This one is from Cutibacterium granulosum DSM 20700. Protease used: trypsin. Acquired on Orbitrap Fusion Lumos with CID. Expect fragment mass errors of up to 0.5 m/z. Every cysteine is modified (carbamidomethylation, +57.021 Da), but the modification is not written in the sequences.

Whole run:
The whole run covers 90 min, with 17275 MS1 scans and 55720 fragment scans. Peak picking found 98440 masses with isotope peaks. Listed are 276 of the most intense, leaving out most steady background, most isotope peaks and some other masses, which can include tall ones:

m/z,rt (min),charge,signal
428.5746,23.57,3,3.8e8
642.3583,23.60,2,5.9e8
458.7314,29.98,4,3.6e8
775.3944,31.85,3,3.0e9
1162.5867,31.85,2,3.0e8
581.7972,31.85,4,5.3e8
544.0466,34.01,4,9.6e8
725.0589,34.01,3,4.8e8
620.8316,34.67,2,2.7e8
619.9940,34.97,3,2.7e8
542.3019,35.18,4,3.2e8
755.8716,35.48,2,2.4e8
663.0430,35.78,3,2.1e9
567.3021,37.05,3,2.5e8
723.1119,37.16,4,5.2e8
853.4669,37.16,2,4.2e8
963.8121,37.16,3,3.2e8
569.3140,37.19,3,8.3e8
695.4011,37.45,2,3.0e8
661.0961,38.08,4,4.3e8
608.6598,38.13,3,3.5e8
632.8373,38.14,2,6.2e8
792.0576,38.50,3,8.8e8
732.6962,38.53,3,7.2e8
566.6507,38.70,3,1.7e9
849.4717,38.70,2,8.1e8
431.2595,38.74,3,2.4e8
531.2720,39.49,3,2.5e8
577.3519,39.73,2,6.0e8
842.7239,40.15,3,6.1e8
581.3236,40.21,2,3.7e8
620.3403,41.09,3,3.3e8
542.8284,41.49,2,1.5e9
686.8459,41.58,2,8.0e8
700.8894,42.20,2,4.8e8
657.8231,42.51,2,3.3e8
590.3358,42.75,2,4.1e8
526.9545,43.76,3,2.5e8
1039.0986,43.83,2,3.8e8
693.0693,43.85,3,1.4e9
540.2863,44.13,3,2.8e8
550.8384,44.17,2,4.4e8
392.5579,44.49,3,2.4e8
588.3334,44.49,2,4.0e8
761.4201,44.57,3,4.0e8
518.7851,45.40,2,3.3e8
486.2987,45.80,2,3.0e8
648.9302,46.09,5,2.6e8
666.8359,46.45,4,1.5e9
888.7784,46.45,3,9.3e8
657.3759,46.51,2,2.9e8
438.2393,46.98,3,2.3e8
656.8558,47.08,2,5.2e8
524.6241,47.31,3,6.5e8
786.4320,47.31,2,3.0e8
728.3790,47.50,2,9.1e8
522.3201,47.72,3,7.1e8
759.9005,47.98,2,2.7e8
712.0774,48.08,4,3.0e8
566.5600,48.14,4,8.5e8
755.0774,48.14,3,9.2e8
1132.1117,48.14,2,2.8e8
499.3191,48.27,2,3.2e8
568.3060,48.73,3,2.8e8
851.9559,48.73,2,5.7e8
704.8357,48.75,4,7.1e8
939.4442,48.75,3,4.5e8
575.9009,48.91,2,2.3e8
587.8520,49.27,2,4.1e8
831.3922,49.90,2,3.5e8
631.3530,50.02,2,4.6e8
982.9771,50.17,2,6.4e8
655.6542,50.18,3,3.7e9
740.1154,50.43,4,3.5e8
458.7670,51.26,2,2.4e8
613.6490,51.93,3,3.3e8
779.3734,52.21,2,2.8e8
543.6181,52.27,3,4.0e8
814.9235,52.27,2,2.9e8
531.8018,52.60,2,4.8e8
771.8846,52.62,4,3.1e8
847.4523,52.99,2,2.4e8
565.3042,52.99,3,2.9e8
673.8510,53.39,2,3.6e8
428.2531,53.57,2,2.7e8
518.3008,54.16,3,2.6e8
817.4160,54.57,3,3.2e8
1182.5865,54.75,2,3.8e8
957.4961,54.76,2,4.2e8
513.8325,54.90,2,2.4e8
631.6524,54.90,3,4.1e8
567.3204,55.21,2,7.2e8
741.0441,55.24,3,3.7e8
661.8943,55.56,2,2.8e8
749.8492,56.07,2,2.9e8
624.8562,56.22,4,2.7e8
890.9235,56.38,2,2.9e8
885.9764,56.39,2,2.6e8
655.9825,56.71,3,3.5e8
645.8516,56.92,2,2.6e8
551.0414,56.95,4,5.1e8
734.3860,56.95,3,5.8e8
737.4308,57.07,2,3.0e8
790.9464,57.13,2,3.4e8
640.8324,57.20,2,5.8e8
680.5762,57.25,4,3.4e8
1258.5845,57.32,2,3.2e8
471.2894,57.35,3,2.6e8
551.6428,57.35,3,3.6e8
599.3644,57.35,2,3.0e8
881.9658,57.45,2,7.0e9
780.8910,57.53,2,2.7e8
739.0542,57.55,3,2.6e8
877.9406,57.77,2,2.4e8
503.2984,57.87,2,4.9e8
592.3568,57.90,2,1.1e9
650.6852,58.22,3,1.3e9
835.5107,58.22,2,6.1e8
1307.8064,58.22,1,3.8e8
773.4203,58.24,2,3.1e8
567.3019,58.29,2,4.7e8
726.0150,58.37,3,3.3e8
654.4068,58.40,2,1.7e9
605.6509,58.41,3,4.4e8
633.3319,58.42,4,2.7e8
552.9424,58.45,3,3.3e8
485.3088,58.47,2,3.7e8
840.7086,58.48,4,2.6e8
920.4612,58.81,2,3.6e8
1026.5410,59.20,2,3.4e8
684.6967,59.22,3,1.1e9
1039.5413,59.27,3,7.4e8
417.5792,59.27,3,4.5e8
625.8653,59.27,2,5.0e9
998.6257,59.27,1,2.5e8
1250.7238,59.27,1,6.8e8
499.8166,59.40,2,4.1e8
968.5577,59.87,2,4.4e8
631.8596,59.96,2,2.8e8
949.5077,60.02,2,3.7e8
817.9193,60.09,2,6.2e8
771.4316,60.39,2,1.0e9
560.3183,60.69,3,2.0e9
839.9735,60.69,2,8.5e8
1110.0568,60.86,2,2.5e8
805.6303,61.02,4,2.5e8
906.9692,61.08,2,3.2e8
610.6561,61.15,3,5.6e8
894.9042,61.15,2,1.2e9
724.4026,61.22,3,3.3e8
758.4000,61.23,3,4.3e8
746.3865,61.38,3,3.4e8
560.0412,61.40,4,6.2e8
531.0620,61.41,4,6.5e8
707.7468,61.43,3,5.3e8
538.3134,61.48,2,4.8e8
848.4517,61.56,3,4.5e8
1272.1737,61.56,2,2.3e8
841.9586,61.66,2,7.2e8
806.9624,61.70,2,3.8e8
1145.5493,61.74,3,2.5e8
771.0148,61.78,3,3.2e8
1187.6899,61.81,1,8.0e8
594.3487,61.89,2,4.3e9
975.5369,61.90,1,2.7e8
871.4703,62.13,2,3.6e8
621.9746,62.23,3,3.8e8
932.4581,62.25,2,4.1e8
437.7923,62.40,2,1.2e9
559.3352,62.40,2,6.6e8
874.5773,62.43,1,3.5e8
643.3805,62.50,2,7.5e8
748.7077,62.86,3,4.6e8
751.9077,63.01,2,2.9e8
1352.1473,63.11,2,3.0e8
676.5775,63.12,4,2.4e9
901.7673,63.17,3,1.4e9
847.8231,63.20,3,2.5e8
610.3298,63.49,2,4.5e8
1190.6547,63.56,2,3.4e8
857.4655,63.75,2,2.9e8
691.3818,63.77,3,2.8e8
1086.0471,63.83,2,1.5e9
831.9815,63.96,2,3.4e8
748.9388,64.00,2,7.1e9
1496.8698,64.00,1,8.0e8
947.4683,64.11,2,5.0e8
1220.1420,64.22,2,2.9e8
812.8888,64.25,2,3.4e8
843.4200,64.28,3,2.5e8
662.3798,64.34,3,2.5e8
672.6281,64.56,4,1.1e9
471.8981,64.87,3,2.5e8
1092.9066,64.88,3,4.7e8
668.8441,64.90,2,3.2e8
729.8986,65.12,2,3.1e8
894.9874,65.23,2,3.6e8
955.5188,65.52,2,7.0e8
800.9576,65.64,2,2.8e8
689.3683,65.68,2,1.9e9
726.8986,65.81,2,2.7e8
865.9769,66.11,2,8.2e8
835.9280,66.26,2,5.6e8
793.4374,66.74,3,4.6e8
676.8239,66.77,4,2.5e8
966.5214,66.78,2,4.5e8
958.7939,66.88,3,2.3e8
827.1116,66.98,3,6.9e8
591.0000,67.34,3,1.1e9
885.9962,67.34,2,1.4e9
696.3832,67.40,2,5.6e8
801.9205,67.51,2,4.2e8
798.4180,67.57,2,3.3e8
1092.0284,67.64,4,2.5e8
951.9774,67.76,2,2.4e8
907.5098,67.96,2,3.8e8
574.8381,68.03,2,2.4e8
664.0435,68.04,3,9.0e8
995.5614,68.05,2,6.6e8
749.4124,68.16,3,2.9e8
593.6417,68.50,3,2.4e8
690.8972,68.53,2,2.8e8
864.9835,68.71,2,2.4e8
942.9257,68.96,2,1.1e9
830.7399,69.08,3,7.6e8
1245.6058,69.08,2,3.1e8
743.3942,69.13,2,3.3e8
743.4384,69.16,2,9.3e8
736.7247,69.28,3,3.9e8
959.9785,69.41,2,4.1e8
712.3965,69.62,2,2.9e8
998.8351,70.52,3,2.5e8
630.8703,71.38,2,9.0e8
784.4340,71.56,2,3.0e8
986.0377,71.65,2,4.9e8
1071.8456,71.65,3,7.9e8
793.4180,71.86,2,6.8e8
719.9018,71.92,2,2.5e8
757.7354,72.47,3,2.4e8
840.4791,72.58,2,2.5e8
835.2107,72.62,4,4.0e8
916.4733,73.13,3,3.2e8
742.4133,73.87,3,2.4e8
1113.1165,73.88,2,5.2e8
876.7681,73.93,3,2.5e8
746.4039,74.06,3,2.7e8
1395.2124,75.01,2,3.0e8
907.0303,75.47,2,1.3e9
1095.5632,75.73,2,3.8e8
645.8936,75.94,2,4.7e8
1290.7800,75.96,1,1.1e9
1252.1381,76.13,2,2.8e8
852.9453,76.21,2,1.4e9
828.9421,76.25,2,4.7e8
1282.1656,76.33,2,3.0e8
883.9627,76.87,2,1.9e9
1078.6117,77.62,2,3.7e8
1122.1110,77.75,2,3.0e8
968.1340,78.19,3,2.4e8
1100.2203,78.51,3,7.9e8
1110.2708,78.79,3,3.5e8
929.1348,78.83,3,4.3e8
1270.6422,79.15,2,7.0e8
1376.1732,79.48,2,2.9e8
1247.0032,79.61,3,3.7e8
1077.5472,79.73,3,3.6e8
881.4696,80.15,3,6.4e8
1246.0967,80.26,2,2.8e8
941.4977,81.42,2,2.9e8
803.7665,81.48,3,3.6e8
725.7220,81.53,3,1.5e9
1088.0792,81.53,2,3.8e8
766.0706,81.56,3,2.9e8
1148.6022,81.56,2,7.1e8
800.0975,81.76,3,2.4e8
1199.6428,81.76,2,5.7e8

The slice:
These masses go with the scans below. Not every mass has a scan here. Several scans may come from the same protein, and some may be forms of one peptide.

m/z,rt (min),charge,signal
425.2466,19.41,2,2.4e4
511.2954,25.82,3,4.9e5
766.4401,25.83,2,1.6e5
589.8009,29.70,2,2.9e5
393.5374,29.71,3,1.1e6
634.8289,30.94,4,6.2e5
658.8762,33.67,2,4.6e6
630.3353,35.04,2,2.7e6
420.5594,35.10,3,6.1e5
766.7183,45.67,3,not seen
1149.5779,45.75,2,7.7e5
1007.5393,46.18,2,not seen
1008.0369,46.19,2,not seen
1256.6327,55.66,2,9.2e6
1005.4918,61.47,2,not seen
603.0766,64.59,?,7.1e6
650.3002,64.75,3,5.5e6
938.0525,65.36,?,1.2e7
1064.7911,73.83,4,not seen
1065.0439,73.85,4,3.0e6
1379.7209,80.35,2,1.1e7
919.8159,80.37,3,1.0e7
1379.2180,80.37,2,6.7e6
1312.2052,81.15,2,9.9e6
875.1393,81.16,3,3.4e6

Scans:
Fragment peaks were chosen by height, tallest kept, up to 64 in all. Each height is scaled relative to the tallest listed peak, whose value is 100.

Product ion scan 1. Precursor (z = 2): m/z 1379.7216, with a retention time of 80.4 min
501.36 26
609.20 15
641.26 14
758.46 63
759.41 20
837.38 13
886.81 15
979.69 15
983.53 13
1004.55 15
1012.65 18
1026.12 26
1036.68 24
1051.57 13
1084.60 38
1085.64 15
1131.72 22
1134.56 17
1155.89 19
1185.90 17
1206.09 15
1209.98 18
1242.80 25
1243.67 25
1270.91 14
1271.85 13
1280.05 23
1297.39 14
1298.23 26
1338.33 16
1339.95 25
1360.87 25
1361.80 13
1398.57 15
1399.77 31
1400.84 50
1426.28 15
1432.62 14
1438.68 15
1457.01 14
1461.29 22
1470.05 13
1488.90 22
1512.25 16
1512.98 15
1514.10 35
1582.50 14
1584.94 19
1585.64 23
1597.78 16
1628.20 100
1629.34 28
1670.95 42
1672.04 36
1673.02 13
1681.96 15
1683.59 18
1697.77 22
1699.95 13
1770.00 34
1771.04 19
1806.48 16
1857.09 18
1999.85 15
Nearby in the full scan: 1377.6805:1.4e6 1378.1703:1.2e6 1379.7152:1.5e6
Assignments: 758.46: y7 | 1670.95: y17 | 1084.60: y11 | 1672.04: y17 iso1 | 1770.00: y18 | 1399.77: y14 | 501.36: y4 | 1585.64: b15-17 | 759.41: y7 iso1 | 1771.04: y18 iso1 | 1085.64: y11 iso1 | 1512.98: y15
Best match: TTVDQVENTVSAIEDAGGLVSGIVLNR at M+1
Confidence: probable
Competing matches: -

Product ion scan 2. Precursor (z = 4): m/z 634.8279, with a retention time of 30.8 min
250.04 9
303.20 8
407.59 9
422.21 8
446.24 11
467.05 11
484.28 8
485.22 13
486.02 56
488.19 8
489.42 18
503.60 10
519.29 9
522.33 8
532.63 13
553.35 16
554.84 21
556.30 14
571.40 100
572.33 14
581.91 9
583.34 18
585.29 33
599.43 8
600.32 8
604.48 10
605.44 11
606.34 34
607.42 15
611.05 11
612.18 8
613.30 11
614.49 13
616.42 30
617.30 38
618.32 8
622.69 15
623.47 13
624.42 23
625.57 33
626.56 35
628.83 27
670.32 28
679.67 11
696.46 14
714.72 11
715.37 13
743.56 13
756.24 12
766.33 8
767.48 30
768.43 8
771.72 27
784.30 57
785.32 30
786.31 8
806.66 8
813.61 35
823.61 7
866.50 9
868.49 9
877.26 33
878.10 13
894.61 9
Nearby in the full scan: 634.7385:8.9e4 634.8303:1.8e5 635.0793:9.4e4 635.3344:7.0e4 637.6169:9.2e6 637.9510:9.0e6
Assignments: 571.40: b6 | 784.30: b8 | 486.02: y9(2+) or y4 | 877.26: y16(2+) | 585.29: y16(3+) | 785.32: b8 iso1 | 771.72: y14(2+) | 572.33: b6 iso1 | 715.37: b14(2+) or y13(2+) | 679.67: y12(2+) | 766.33: b8-18 | 422.21: b5-18 | 823.61: b16-18(2+)
Best match: HGSGTMVNPNLAHLHPQGTTTPLR
Confidence: probable
Competing matches: -

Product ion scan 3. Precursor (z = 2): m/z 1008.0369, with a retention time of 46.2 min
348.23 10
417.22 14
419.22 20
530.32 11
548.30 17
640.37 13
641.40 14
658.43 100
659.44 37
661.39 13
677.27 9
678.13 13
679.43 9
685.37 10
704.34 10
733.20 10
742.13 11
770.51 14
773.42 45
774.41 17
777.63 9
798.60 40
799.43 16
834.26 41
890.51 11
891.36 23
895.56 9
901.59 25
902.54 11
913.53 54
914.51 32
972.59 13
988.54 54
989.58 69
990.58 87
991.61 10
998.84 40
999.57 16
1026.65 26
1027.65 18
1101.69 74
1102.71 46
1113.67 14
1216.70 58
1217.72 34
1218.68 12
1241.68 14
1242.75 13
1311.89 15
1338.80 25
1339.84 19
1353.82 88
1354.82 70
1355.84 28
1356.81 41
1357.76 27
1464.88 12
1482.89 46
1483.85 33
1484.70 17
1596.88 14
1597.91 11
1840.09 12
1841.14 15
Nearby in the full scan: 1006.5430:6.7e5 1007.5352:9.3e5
Assignments: 658.43: y5 | 1353.82: y11 | 1101.69: y9 | 1354.82: y11 iso1 | 1216.70: y10 | 913.53: b8 | 988.54: y8 | 1102.71: y9 iso1 | 1482.89: y12 | 773.42: y6 | 834.26: y14(2+) | 1356.81: b12 | 998.84: prec-18(2+) | 798.60: y13(2+) or b7 | 659.44: y5 iso1 | 1217.72: y10 iso1 | 1483.85: y12 iso1 | 914.51: b8 iso1 | 1357.76: b12 iso1 | 1026.65: b9 | 1338.80: b12-18 | 901.59: y7 | 419.22: b4 | 1339.84: b12-18 iso1 | 1027.65: b9 iso1 | 774.41: y6 iso1 | 1841.14: b16 iso1 | 641.40: y5-17 | 417.22: y3 | 770.51: a7 | 1241.68: b11 | 1113.67: b10 | 640.37: y5-18 | 661.39: b6 | 1242.75: b11 iso1 | 1464.88: y12-18 | 1840.09: b16 | 530.32: y4 | 1597.91: b14 | 902.54: y7 iso1 | 742.13: y12(2+) | 890.51: y15(2+) | 348.23: b3 | 895.56: b8-18
Best match: YAIALEHDLSKDQILER at M+1
Confidence: secure
Competing matches: -

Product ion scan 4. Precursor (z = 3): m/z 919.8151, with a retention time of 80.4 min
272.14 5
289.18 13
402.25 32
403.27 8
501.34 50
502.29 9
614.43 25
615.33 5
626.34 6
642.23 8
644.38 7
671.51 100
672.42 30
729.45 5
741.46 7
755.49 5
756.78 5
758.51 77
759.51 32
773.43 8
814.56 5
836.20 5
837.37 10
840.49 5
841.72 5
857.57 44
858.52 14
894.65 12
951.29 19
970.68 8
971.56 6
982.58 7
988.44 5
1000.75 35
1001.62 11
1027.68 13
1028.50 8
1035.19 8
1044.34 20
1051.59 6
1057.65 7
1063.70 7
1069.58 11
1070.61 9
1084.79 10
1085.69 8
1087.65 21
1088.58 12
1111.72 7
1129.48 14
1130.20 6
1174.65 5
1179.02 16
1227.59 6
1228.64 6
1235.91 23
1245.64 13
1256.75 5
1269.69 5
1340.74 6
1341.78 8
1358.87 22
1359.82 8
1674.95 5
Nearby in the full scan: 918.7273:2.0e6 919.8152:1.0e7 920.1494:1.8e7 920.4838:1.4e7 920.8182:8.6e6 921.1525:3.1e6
Assignments: 671.51: y6 | 758.51: y7 | 501.34: y4 | 857.57: y8 | 1000.75: b20(2+) | 402.25: y3 | 759.51: y7 iso1 | 672.42: y6 iso1 | 614.43: y5 | 1358.87: b13 | 1087.65: b10 | 1044.34: b21(2+) | 951.29: b19(2+) | 1179.02: b24(2+) | 1129.48: b23(2+) | 858.52: y8 iso1 | 289.18: y2 | 1027.68: y10 | 1245.64: b12 | 894.65: b18(2+) | 1088.58: b10 iso1 | 1069.58: b10-18 | 837.37: b16(2+) | 1084.79: y11 | 502.29: y4 iso1 | 1070.61: b10-18 iso1 | 1085.69: y11 iso1 | 1035.19: b21-18(2+) | 970.68: y9 | 403.27: y3 iso1 | 773.43: b7 | 1359.82: b13 iso1 | 1028.50: y10 iso1 | 644.38: b6 | 1063.70: b22-18(2+) | 741.46: y7-17 | 1057.65: y21(2+) | 1340.74: b13-18 | 626.34: b6-18 | 1227.59: b12-18 | 615.33: y5 iso1 | 755.49: b7-18 | 988.44: b9 | 1174.65: b11 | 840.49: y8-17 | 836.20: y17(2+) | 272.14: y2-17
Best match: TTVDQVENTVSAIEDAGGLVSGIVLNR
Confidence: secure
Competing matches: -

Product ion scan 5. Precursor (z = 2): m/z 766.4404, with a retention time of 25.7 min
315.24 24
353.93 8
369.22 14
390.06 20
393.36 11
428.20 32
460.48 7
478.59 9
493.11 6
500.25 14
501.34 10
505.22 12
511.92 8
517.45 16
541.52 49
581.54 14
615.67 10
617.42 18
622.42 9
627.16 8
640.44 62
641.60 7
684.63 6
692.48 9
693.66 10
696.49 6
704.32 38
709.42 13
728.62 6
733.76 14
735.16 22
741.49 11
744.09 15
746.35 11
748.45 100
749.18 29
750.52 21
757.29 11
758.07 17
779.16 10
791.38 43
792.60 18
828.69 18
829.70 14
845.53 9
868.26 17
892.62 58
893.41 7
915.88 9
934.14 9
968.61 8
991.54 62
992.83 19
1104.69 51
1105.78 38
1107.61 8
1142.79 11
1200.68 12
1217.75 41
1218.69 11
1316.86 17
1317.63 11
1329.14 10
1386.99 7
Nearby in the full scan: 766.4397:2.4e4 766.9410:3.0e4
Assignments: 640.44: b6 | 991.54: y10 | 892.62: y9 | 1104.69: y11 | 541.52: b5 | 791.38: y8 | 1217.75: y12 | 704.32: y7 | 1105.78: y11 iso1 | 428.20: b4 | 315.24: b3 | 390.06: y4 | 828.69: b8 | 617.42: y6 | 1316.86: y13 | 500.25: y5-18 | 1200.68: y12-17 | 1218.69: y12 iso1 | 1142.79: b11 | 741.49: b7 | 757.29: prec-18(2+) | 693.66: b14(2+) | 622.42: b6-18 | 641.60: b6 iso1 | 684.63: b14-18(2+)
Best match: SKVILVTSSVQGEGK
Confidence: secure
Competing matches: -

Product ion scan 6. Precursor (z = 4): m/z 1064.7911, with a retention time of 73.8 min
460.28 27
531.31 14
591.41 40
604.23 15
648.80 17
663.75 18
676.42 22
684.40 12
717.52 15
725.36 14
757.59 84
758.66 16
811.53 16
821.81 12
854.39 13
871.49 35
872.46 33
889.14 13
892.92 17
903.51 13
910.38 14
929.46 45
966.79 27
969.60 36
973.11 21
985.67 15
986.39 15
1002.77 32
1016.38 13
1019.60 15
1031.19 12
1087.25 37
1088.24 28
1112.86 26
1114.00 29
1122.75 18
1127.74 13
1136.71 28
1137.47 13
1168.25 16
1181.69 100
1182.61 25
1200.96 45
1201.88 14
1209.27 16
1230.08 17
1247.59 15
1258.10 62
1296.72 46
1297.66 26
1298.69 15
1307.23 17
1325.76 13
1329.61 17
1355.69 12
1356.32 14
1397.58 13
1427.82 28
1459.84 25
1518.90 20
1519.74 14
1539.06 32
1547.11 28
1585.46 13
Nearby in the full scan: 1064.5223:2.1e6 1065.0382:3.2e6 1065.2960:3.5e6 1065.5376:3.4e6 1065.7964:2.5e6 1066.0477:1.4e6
Assignments: 1181.69: y11 | 757.59: y7 | 1258.10: b24(2+) | 1296.72: y12 | 929.46: y17(2+) | 1200.96: b23(2+) | 591.41: y11(2+) | 1087.25: b21(2+) | 871.49: y8 | 1136.71: b22(2+) | 966.79: b18(2+) | 460.28: y4 | 1297.66: y12 iso1 | 1459.84: y13 | 1182.61: y11 iso1 | 1122.75: y32(3+) | 758.66: y7 iso1 | 1247.59: b11 | 1019.60: b9 | 604.23: b5 | 985.67: y9 | 725.36: b21(3+) | 531.31: y5 | 1127.74: y21(2+) or b22-18(2+)
Best match: HYFGVTADKLDLGQAAMLAGLVQNPVSYDPVNNPEAAITR
Confidence: secure
Competing matches: -

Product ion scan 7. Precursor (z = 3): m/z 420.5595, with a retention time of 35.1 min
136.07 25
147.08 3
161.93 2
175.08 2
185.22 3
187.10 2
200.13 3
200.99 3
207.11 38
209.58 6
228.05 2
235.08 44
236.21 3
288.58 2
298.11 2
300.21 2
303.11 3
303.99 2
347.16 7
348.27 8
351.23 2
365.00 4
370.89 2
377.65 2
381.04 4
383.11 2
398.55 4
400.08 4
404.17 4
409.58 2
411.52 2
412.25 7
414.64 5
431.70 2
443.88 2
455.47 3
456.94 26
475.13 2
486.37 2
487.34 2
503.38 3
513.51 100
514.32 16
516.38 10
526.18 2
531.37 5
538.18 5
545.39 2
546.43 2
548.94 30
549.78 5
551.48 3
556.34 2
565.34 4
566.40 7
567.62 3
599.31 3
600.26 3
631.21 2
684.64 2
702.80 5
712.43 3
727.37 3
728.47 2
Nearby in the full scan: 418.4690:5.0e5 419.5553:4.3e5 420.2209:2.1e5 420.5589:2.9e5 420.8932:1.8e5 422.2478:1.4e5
Assignments: 513.51: y9(2+) | 235.08: b2 | 207.11: a2 | 548.94: y10(2+) | 456.94: y8(2+) | 136.07: imm. Y | 348.27: b3 | 347.16: y3 | 147.08: y1 | 599.31: y5
Best match: YAIALEHDLSK
Confidence: secure
Competing matches: -

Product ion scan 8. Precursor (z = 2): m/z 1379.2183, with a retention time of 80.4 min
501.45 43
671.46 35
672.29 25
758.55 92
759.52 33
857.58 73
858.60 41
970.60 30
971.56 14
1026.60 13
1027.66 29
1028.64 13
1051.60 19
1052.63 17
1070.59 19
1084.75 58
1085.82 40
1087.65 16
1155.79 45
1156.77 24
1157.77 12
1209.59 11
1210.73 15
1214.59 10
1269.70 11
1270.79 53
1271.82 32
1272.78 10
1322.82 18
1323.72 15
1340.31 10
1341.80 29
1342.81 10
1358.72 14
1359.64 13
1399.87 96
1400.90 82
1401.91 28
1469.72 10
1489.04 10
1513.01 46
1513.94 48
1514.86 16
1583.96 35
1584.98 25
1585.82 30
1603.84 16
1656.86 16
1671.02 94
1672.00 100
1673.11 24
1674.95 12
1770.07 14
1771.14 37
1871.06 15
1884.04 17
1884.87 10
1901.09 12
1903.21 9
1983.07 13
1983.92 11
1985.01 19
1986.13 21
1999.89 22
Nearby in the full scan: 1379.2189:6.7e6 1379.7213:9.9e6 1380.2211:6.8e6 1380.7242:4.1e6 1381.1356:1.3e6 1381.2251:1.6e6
The same neutral mass as scan 4, at another charge and at about the same time. Shared peaks include that scan's b10, b13, y4, y6, y7, y8, y10 and y11.
Assignments: 1672.00: y17 iso1 | 1399.87: y14 | 1671.02: y17 | 758.55: y7 | 1400.90: y14 iso1 | 857.58: y8 | 1084.75: y11 | 1270.79: y13 | 1513.94: y15 iso1 | 1513.01: y15 | 1155.79: y12 | 501.45: y4 | 858.60: y8 iso1 | 1085.82: y11 iso1 | 671.46: y6 | 1583.96: y16 | 759.52: y7 iso1 | 1271.82: y13 iso1 | 1585.82: b15-17 | 970.60: y9 or b9-18 | 1341.80: b13-17 | 1027.66: y10 | 1584.98: y16 iso1 | 1156.77: y12 iso1 | 1070.59: b10-17 | 1884.04: b19-17 | 1087.65: b10 | 1656.86: b16-17 | 1871.06: y19 | 1770.07: y18 | 1358.72: b13 | 1983.07: b20-17 | 1359.64: b13 iso1 | 1028.64: y10 iso1 | 1901.09: b19 | 1983.92: b20-17 iso1 | 1342.81: b13-17 iso1 | 1469.72: b14-18 | 1884.87: b19-17 iso1
Best match: TTVDQVENTVSAIEDAGGLVSGIVLNR
Confidence: secure
Competing matches: -

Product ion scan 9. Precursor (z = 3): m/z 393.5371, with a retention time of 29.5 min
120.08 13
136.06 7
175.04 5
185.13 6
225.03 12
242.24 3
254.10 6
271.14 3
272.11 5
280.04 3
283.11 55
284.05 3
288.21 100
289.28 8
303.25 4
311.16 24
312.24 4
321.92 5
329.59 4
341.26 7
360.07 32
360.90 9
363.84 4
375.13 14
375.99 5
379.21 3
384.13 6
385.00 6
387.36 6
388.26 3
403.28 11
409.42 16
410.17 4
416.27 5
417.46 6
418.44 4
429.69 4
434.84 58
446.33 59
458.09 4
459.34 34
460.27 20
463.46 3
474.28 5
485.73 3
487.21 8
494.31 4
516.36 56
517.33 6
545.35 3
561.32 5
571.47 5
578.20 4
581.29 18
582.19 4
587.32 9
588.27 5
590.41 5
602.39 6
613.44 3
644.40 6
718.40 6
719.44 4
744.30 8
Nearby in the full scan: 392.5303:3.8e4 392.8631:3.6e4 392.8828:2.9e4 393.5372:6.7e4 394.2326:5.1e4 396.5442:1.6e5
Assignments: 288.21: y2 | 446.33: b8(2+) | 434.84: y8(2+) | 516.36: y4 | 283.11: a2 | 311.16: b2 | 120.08: imm. F | 403.28: y3 | 587.32: y5 | 136.06: imm. Y | 644.40: y6 | 175.04: y1 | 271.14: y2-17
Best match: FYSHGAIDLR
Confidence: secure
Competing matches: -

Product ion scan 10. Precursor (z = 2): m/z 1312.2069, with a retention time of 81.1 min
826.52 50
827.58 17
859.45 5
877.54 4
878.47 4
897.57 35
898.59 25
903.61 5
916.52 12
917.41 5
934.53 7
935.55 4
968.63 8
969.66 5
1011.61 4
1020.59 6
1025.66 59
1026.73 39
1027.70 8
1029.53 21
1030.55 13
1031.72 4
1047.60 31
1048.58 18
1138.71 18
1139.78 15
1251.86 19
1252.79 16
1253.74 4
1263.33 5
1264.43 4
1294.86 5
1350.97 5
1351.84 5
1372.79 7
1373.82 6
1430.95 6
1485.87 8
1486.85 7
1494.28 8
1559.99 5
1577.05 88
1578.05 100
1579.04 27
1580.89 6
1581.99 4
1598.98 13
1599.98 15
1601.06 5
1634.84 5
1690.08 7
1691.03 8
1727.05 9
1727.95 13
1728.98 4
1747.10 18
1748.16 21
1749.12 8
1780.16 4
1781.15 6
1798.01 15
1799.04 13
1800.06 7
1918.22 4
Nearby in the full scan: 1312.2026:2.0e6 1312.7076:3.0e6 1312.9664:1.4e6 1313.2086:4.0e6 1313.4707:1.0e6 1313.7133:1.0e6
Assignments: 1578.05: y15 iso1 | 1577.05: y15 | 1025.66: y10 | 826.52: y7 | 1026.73: y10 iso1 | 897.57: y8 | 1047.60: b10 | 898.59: y8 iso1 | 1748.16: y17 iso1 | 1029.53: b10-18 | 1251.86: y12 | 1048.58: b10 iso1 | 1747.10: y17 | 1138.71: y11 | 827.58: y7 iso1 | 1252.79: y12 iso1 | 1599.98: b15 iso1 | 1798.01: b18 | 1139.78: y11 iso1 | 1799.04: b18 iso1 | 1598.98: b15 | 1030.55: b10-18 iso1 | 916.52: b9-18 | 1727.05: b17 | 1485.87: b14 | 968.63: y9 | 1691.03: y16 iso1 | 1486.85: b14 iso1 | 1372.79: b13 | 1690.08: y16 | 934.53: b9 | 1373.82: b13 iso1 | 1580.89: b15-18 | 917.41: b9-18 iso1 | 859.45: b8-18 | 969.66: y9 iso1 | 1559.99: y15-17 | 1350.97: y13 | 1351.84: y13 iso1 | 935.55: b9 iso1 | 1581.99: b15-18 iso1 | 877.54: b8
Best match: SFDLEDGLGLPEVLIGAAPLEQALR
Confidence: probable
Competing matches: -

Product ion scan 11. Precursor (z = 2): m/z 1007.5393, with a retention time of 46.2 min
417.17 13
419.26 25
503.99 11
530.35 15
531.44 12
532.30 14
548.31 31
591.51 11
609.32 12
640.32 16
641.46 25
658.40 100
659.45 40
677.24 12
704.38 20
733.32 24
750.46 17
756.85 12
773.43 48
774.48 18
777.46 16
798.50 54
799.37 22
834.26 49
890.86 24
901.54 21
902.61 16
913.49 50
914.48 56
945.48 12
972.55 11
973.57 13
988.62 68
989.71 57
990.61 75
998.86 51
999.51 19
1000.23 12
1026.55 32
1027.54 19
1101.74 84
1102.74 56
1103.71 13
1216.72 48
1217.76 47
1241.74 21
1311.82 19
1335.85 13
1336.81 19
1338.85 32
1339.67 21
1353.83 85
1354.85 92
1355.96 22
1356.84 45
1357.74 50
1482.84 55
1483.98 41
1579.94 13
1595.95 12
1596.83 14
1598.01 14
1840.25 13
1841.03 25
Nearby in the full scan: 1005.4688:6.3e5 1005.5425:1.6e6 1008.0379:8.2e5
Against scan 7, this peptide measures about 754.41 Da heavier. Shifted by that mass, divided by the ion's charge: that scan's y1 to 901.54 (y7 here), y3 to 1101.74 (y9 here), y5 to 1353.83 (y11 here), y8(2+) to 834.26 (y14(2+) here), y9(2+) to 890.86 (y15(2+) here).
Assignments: 658.40: y5 | 1353.83: y11 | 1101.74: y9 | 988.62: y8 | 1102.74: y9 iso1 | 1482.84: y12 | 798.50: b7 | 998.86: prec-18(2+) | 913.49: b8 | 834.26: y14(2+) | 1216.72: y10 | 773.43: y6 | 1356.84: b12 | 1483.98: y12 iso1 | 659.45: y5 iso1 | 1026.55: b9 | 641.46: y5-17 | 419.26: b4 | 890.86: y15(2+) | 799.37: b7 iso1 | 901.54: y7 | 1241.74: b11 | 1027.54: b9 iso1 | 1336.81: y11-17 | 774.48: y6 iso1 | 530.35: y4 | 532.30: b5 | 1596.83: y13 iso1 | 417.17: y3 | 1579.94: b14-18 | 1335.85: y11-18 | 1595.95: y13
Best match: YAIALEHDLSKDQILER
Confidence: secure
Competing matches: -

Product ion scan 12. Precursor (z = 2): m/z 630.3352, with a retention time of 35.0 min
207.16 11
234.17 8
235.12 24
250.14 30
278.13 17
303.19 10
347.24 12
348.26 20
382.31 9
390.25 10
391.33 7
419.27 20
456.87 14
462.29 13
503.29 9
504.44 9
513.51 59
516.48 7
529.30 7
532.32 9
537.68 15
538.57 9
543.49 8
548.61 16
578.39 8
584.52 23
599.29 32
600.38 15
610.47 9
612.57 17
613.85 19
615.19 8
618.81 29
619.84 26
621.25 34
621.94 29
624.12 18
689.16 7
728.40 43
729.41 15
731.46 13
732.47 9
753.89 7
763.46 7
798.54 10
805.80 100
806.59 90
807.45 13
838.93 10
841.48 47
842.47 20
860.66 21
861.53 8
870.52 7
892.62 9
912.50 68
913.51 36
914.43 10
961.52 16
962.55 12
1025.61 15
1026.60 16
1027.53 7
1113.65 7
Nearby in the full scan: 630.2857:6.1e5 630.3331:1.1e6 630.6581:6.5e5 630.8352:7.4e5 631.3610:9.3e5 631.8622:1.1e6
The same neutral mass as scan 7, at another charge and at about the same time. The peaks in common include scan 7's b2, b3, y3, y5, y8(2+) and y9(2+).
Assignments: 912.50: y8 | 513.51: y9(2+) | 841.48: y7 | 728.40: y6 | 621.25: prec-18(2+) | 599.29: y5 | 235.12: b2 | 419.27: b4 | 348.26: b3 | 842.47: y7 iso1 | 1026.60: b9 | 600.38: y5 iso1 | 1025.61: y9 | 729.41: y6 iso1 | 456.87: y8(2+) | 462.29: y4 | 347.24: y3 | 207.16: a2 | 798.54: b7 | 532.32: b5 | 234.17: y2 | 1027.53: b9 iso1 | 1113.65: b10
Best match: YAIALEHDLSK
Confidence: secure
Competing matches: -

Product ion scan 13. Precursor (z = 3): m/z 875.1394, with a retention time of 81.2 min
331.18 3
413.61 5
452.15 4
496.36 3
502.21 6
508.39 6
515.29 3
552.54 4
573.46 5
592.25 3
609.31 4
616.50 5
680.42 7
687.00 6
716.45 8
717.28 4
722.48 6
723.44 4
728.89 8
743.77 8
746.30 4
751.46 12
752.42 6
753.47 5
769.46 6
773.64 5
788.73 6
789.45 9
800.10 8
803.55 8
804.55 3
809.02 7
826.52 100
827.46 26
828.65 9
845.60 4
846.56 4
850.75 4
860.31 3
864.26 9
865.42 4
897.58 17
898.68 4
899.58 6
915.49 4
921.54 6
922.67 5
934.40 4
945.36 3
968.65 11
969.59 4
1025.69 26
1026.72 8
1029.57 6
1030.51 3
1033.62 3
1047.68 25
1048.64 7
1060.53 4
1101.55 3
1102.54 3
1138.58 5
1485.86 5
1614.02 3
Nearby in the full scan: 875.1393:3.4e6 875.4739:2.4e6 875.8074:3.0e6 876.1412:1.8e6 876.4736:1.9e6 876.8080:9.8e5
The same neutral mass as scan 10, at another charge and at about the same time. Shared peaks include that scan's b9, b10, b14, y7, y8, y9 and y10.
Assignments: 826.52: y7 | 827.46: y7 iso1 | 1025.69: y10 | 1047.68: b10 | 897.58: y8 | 968.65: y9 | 789.45: y15(2+) | 864.26: b17(2+) | 1026.72: y10 iso1 | 800.10: b15(2+) | 1048.64: b10 iso1 | 899.58: b18(2+) | 1029.57: b10-18 | 687.00: b13(2+) | 616.50: y5 | 1485.86: b14 | 746.30: b7-18 | 969.59: y9 iso1 | 845.60: y16(2+) | 898.68: y8 iso1 | 934.40: b9 | 592.25: b5 | 1030.51: b10-18 iso1
Best match: SFDLEDGLGLPEVLIGAAPLEQALR
Confidence: probable
Competing matches: -

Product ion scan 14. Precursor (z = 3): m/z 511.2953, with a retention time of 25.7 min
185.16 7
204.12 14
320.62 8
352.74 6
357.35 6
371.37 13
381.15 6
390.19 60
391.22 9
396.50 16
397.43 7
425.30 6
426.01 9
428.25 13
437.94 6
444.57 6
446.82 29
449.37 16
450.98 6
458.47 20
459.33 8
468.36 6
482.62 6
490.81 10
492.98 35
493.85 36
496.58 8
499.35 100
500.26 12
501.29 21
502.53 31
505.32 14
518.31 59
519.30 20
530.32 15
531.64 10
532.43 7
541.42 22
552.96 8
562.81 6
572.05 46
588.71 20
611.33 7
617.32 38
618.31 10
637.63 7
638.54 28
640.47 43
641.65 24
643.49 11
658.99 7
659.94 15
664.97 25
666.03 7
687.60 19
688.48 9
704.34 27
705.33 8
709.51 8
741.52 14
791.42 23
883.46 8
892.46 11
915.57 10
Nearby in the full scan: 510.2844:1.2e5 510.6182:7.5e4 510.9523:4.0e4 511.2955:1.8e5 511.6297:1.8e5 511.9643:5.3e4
Same neutral mass as scan 5, in a different charge state and at about the same time. Shared peaks include scan 5's b5, b6, b7, y4, y6, y7, y8 and y9.
Assignments: 390.19: y4 | 518.31: y5 | 572.05: b11(2+) | 640.47: b6 | 617.32: y6 | 446.82: y9(2+) | 704.34: y7 | 664.97: b13(2+) | 641.65: b6 iso1 | 791.42: y8 | 541.42: b5 | 501.29: y5-17 | 458.47: b9(2+) | 519.30: y5 iso1 | 396.50: y8(2+) | 449.37: b9-18(2+) | 741.52: b7 | 505.32: prec-18(3+) | 204.12: y2 | 428.25: b4 | 371.37: b7(2+) | 892.46: y9 | 618.31: y6 iso1 | 915.57: b9 | 391.22: y4 iso1 | 705.33: y7 iso1 | 552.96: y11(2+) | 658.99: y13(2+) | 352.74: y7(2+)
Best match: SKVILVTSSVQGEGK
Confidence: secure
Competing matches: -

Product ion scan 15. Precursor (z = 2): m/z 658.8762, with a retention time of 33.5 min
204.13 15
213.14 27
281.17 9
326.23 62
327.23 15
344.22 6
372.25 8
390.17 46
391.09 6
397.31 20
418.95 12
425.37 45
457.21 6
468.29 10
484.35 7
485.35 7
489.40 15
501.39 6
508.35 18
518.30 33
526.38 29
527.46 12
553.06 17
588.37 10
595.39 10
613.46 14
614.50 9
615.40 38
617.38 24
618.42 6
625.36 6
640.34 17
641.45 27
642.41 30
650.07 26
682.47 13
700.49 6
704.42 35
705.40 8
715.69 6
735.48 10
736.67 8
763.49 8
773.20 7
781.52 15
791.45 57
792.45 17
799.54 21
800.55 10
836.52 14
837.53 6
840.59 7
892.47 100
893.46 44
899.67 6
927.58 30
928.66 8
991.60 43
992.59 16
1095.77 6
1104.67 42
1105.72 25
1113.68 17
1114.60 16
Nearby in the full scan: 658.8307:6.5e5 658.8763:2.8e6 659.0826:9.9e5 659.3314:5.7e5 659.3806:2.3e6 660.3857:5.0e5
Against scan 14, this peptide measures about 215.13 Da lighter. Shared peaks include scan 14's y2, y4, y5, y6, y7, y8, y9 and y11(2+). Shifted by that mass: scan 14's b4 to 213.14 (b2 here), b5 to 326.23 (b3 here), b6 to 425.37 (b4 here), b7 to 526.38 (b5 here), b9 to 700.49 (b7 here).
Assignments: 892.47: y9 | 326.23: b3 | 791.45: y8 | 390.17: y4 | 425.37: b4 | 893.46: y9 iso1 | 991.60: y10 | 1104.67: y11 | 704.42: y7 | 518.30: y5 | 927.58: b9 | 526.38: b5 | 213.14: b2 | 650.07: prec-18(2+) | 1105.72: y11 iso1 | 617.38: y6 | 799.54: b8 | 397.31: a4 | 508.35: b5-18 | 1113.68: b11 | 792.45: y8 iso1 | 553.06: y11(2+) | 992.59: y10 iso1 | 781.52: b8-18 | 204.13: y2 | 613.46: b6 | 682.47: b7-18 | 527.46: b5 iso1 | 595.39: b6-18 | 800.55: b8 iso1 | 928.66: b9 iso1 | 705.40: y7 iso1 | 372.25: y4-18 | 899.67: a9 | 501.39: y5-17 | 700.49: b7 | 1095.77: b11-18 | 391.09: y4 iso1 | 618.42: y6 iso1
Best match: VILVTSSVQGEGK
Confidence: secure
Competing matches: -

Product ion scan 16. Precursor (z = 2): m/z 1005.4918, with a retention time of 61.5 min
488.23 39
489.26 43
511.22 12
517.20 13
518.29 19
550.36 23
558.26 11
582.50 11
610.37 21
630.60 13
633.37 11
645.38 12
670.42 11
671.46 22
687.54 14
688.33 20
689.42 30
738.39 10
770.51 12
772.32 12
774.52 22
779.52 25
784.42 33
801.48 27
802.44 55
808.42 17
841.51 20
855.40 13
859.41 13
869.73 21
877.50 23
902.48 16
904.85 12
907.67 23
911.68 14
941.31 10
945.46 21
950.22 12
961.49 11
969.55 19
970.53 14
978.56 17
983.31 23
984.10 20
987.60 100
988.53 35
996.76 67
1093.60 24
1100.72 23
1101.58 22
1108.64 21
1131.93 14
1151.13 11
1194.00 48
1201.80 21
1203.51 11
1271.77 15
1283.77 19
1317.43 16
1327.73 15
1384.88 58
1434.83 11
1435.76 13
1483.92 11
Assignments: 489.26: y5 | 1108.64: y12 | 1201.80: b11 | 808.42: y8 | 1271.77: y13 | 1435.76: y14 iso1 | 645.38: y7 | 558.26: b5-17 | 1434.83: y14 | 738.39: b6
Best match: YLNIAYYGDGAYGVEAAAK at M+1
Confidence: uncertain
Competing matches: -

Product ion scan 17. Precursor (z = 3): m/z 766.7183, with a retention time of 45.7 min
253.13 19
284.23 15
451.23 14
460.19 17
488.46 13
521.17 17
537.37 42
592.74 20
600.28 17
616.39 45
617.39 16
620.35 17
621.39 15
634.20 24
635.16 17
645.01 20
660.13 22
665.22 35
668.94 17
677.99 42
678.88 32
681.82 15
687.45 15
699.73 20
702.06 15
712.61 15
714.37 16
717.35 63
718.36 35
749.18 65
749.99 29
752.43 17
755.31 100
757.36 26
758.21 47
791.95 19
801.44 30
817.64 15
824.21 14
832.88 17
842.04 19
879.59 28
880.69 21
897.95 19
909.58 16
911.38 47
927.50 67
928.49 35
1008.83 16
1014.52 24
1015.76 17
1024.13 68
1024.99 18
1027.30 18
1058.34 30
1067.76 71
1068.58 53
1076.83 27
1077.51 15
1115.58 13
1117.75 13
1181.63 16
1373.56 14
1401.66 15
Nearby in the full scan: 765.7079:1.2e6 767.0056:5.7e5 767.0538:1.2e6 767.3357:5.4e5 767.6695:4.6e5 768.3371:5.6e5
Assignments: 1067.76: y9 or b22-18(2+) | 749.18: y14(2+) | 758.21: b17-18(2+) | 616.39: b6 or b14(2+) | 537.37: y4 | 801.44: b9 | 879.59: y7 | 1076.83: b22(2+) | 660.13: b15(2+) | 842.04: y17(2+) | 1027.30: b21(2+) | 1181.63: y11 | 284.23: b3 | 817.64: b18(2+) | 1401.66: b16-18
Best match: ALVSNMGGASTQGGSTLTQQYVK
Confidence: probable
Competing matches: -

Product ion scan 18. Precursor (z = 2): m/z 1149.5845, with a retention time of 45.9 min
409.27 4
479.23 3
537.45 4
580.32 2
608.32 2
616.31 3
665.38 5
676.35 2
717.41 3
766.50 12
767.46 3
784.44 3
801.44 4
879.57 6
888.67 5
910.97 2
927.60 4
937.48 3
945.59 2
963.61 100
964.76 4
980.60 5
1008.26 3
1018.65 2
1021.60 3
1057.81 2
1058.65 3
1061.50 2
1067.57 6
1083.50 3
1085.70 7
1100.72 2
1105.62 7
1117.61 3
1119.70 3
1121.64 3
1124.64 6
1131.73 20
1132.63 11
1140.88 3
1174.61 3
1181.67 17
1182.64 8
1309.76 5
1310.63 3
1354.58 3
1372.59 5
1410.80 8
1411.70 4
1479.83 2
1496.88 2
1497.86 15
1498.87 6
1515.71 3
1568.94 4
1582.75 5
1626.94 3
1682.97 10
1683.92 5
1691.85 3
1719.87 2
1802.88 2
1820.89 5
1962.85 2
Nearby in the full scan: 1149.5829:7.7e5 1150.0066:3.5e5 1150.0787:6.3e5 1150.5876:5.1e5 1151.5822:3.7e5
The same neutral mass as scan 17, in a different charge state and at about the same time. The peaks in common include that scan's b9, y4, y7 and y11.
Assignments: 963.61: y8-17 | 1181.67: y11 | 1497.86: y14 | 766.50: y6 | 1682.97: y17 | 1410.80: y13 | 1182.64: y11 iso1 | 1124.64: y10 | 879.57: y7 | 1067.57: y9 | 1498.87: y14 iso1 | 980.60: y8 | 665.38: y5 | 1309.76: y12 | 1683.92: y17 iso1 | 801.44: b9 | 1411.70: y13 iso1 | 1568.94: y15 | 964.76: y8-17 iso1 | 537.45: y4 | 409.27: y3 | 1008.26: y20(2+) | 767.46: y6 iso1 | 784.44: b9-17 | 616.31: b6 | 1117.61: b12 | 1310.63: y12 iso1 | 1174.61: b13 | 1515.71: b17-17 | 1479.83: y14-18 | 1100.72: b12-17 | 1057.81: y21(2+)
Best match: ALVSNMGGASTQGGSTLTQQYVK
Confidence: probable
Competing matches: -

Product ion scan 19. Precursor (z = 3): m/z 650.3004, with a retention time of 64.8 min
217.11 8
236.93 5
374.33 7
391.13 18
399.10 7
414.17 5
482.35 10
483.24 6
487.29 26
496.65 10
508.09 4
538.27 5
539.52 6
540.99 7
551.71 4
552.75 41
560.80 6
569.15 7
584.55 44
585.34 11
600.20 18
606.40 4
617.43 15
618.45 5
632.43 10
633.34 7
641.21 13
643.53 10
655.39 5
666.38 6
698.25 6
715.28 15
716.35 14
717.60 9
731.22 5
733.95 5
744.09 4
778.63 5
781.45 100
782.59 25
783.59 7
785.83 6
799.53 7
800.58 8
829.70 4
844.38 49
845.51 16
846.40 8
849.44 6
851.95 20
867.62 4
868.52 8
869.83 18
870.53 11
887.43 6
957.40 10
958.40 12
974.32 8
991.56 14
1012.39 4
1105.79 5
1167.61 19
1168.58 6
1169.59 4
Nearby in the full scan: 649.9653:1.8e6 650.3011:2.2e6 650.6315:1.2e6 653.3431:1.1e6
Assignments: none
Best match: no confident match

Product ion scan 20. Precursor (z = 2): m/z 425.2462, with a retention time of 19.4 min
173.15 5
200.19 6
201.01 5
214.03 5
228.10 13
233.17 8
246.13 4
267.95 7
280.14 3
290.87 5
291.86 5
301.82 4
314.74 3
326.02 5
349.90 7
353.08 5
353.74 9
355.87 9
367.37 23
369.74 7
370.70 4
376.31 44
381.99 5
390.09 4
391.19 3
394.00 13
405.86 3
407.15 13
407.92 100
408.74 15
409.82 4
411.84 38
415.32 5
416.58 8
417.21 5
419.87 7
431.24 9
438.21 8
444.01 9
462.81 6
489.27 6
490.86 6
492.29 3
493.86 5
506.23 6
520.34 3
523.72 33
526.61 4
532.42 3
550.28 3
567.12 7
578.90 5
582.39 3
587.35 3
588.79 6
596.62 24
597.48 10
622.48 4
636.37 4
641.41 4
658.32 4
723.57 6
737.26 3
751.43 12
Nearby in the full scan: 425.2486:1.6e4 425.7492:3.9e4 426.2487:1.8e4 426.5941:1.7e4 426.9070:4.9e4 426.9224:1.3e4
Assignments: none
Best match: not identified

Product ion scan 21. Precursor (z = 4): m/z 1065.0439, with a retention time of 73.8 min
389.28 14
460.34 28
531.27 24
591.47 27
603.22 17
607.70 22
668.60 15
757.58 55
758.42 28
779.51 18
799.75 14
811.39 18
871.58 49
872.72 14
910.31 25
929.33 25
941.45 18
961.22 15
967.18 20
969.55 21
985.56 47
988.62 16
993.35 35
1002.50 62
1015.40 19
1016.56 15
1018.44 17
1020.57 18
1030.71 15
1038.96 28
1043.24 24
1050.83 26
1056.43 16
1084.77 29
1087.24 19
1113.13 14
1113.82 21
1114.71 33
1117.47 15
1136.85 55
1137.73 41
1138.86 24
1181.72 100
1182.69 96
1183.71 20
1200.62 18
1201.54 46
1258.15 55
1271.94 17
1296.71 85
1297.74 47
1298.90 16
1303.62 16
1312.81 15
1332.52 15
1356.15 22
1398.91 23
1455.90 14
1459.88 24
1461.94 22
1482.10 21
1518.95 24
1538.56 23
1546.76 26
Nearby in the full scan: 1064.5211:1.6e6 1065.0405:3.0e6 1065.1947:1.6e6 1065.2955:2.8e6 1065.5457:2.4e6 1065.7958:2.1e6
Relative to scan 6, the neutral mass is about 1.01 Da heavier. Shared peaks include that scan's y5, y7, y8, y9, y11, y11(2+), y12 and y13.
Assignments: 1181.72: y11 | 1296.71: y12 | 1002.50: b19(2+) or b9-17 | 757.58: y7 | 1258.15: b24(2+) | 1136.85: b22(2+) | 871.58: y8 | 985.56: y9 | 1297.74: y12 iso1 | 1114.71: b10-18 | 1084.77: y10 | 758.42: y7 iso1 | 460.34: y4 | 591.47: y11(2+) | 1546.76: y14 | 910.31: b17(2+) | 1459.88: y13 | 531.27: y5 | 1043.24: y19(2+) | 1087.24: b21(2+) | 1200.62: b23(2+) | 1030.71: b20(2+) | 872.72: y8 iso1 | 389.28: y3
Best match: HYFGVTADKLDLGQAAMLAGLVQN[+0.9840]PVSYDPVNNPEAAITR
Confidence: uncertain
Competing matches: HYFGVTADKLDLGQAAMLAGLVQNPVSYDPVNNPEAAITR at M+1 - outside chance; HYFGVTADKLDLGQ[+0.9840]AAMLAGLVQNPVSYDPVNNPEAAITR - outside chance

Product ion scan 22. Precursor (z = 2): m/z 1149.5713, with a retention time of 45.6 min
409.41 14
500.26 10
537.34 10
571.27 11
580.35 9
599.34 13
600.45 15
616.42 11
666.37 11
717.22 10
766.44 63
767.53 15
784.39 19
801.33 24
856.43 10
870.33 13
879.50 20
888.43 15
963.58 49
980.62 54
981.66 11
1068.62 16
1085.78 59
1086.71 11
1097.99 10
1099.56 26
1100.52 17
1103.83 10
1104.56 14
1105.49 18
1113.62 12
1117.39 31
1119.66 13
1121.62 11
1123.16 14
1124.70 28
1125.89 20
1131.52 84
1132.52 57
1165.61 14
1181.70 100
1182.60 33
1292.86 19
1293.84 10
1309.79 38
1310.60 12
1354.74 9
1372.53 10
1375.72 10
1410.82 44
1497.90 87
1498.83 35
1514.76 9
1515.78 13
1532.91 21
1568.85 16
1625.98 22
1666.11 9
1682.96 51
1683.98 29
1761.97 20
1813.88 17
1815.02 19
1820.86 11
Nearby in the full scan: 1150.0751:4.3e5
Same neutral mass as scan 17, in a different charge state and at about the same time. Shared peaks include that scan's y4, y7 and y11.
Assignments: 1181.70: y11 | 1497.90: y14 | 766.44: y6 | 980.62: y8 | 1682.96: y17 | 963.58: y8-17 | 1410.82: y13 | 1309.79: y12 | 1498.83: y14 iso1 | 1182.60: y11 iso1 | 1683.98: y17 iso1 | 1124.70: y10 | 1099.56: b12-18 | 1625.98: y16 | 1532.91: b17 | 879.50: y7 | 1125.89: y10 iso1 | 1761.97: b19 | 1815.02: y18 iso1 | 784.39: b9-17 | 1813.88: y18 | 1100.52: b12-18 iso1 | 1568.85: y15 | 767.53: y6 iso1 | 888.43: b10 | 409.41: y3 | 1515.78: b17-17 | 599.34: b6-17 | 1310.60: y12 iso1 | 616.42: b6 | 981.66: y8 iso1 | 537.34: y4 | 1514.76: b17-18
Best match: ALVSNMGGASTQGGSTLTQQYVK
Confidence: secure
Competing matches: -

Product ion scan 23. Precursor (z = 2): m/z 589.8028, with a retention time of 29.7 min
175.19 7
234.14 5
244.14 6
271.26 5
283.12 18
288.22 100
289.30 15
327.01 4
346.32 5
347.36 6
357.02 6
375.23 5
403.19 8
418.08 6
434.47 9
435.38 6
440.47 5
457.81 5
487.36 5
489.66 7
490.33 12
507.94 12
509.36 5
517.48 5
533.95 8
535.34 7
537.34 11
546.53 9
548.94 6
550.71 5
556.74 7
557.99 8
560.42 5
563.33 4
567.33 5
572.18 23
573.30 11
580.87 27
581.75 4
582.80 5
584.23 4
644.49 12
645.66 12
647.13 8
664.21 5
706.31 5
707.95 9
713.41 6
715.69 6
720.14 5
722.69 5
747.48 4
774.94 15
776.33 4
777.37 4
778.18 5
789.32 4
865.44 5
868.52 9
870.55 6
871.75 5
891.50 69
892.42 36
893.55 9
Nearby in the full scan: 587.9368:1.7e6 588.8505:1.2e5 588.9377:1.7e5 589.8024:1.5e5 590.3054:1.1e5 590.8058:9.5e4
The same neutral mass as scan 9, at another charge and at about the same time. Recurring here: scan 9's y1, y2, y3 and y6.
Assignments: 288.22: y2 | 891.50: b8 | 892.42: b8 iso1 | 580.87: prec-18(2+) | 283.12: a2 | 644.49: y6 | 868.52: y8 | 403.19: y3 | 175.19: y1 | 535.34: b4 | 271.26: y2-17 | 776.33: b7
Best match: FYSHGAIDLR
Confidence: probable
Competing matches: -

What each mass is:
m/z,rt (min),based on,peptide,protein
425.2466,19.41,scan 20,unknown,-
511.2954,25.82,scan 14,SKVILVTSSVQGEGK,Capsular exopolysaccharide biosynthesis protein (U1F9K1)
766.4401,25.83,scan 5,SKVILVTSSVQGEGK,Capsular exopolysaccharide biosynthesis protein (U1F9K1)
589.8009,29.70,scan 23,FYSHGAIDLR,Penicillin-binding protein (Transglycosylase/transpeptidase) (U1FBF6)
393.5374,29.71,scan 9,FYSHGAIDLR,Penicillin-binding protein (Transglycosylase/transpeptidase) (U1FBF6)
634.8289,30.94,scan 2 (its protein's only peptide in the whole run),HGSGTMVNPNLAHLHPQGTTTPLR,GntR family transcriptional regulator (A0A9X5R1C6) (rests on one peptide)
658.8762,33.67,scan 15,VILVTSSVQGEGK,Capsular exopolysaccharide biosynthesis protein (U1F9K1)
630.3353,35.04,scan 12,YAIALEHDLSK,Penicillin-binding protein (Transglycosylase/transpeptidase) (U1FBF6)
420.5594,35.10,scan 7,YAIALEHDLSK,Penicillin-binding protein (Transglycosylase/transpeptidase) (U1FBF6)
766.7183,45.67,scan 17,ALVSNMGGASTQGGSTLTQQYVK,Penicillin-binding protein (Transglycosylase/transpeptidase) (U1FBF6)
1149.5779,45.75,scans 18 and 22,ALVSNMGGASTQGGSTLTQQYVK,Penicillin-binding protein (Transglycosylase/transpeptidase) (U1FBF6)
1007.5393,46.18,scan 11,YAIALEHDLSKDQILER,Penicillin-binding protein (Transglycosylase/transpeptidase) (U1FBF6)
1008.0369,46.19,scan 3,YAIALEHDLSKDQILER at M+1,Penicillin-binding protein (Transglycosylase/transpeptidase) (U1FBF6)
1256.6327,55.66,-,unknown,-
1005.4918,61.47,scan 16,YLNIAYYGDGAYGVEAAAK at M+1 (uncertain),"Penicillin-binding protein (Transglycosylase/transpeptidase) (U1FBF6), if the peptide is right"
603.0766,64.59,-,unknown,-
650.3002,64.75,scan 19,unknown,-
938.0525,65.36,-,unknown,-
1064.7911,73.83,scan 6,HYFGVTADKLDLGQAAMLAGLVQNPVSYDPVNNPEAAITR,Penicillin-binding protein (Transglycosylase/transpeptidase) (U1FBF6)
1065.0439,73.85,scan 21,HYFGVTADKLDLGQAAMLAGLVQN[+0.9840]PVSYDPVNNPEAAITR (uncertain),Penicillin-binding protein (Transglycosylase/transpeptidase) (U1FBF6)
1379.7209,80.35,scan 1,TTVDQVENTVSAIEDAGGLVSGIVLNR at M+1,Capsular exopolysaccharide biosynthesis protein (U1F9K1)
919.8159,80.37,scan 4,TTVDQVENTVSAIEDAGGLVSGIVLNR,Capsular exopolysaccharide biosynthesis protein (U1F9K1)
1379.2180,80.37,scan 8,TTVDQVENTVSAIEDAGGLVSGIVLNR,Capsular exopolysaccharide biosynthesis protein (U1F9K1)
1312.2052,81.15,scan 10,SFDLEDGLGLPEVLIGAAPLEQALR,Capsular exopolysaccharide biosynthesis protein (U1F9K1)
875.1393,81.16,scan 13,SFDLEDGLGLPEVLIGAAPLEQALR,Capsular exopolysaccharide biosynthesis protein (U1F9K1)

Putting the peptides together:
- Scans 1, 4, 5, 8, 10, 13, 14 and 15: 4 peptides of Capsular exopolysaccharide biosynthesis protein (H641_07747, U1F9K1). These scans cover residues 259-273, 306-330 and 403-429 of its 472 residues.
- Scans 3, 6, 7, 9, 11, 12, 17, 18, 21, 22 and 23: 5 peptides of Penicillin-binding protein (Transglycosylase/transpeptidase) (H641_04971, U1FBF6). These scans cover residues 128-137, 142-164, 197-213 and 233-272 of its 831 residues. Scan 16 may belong here too.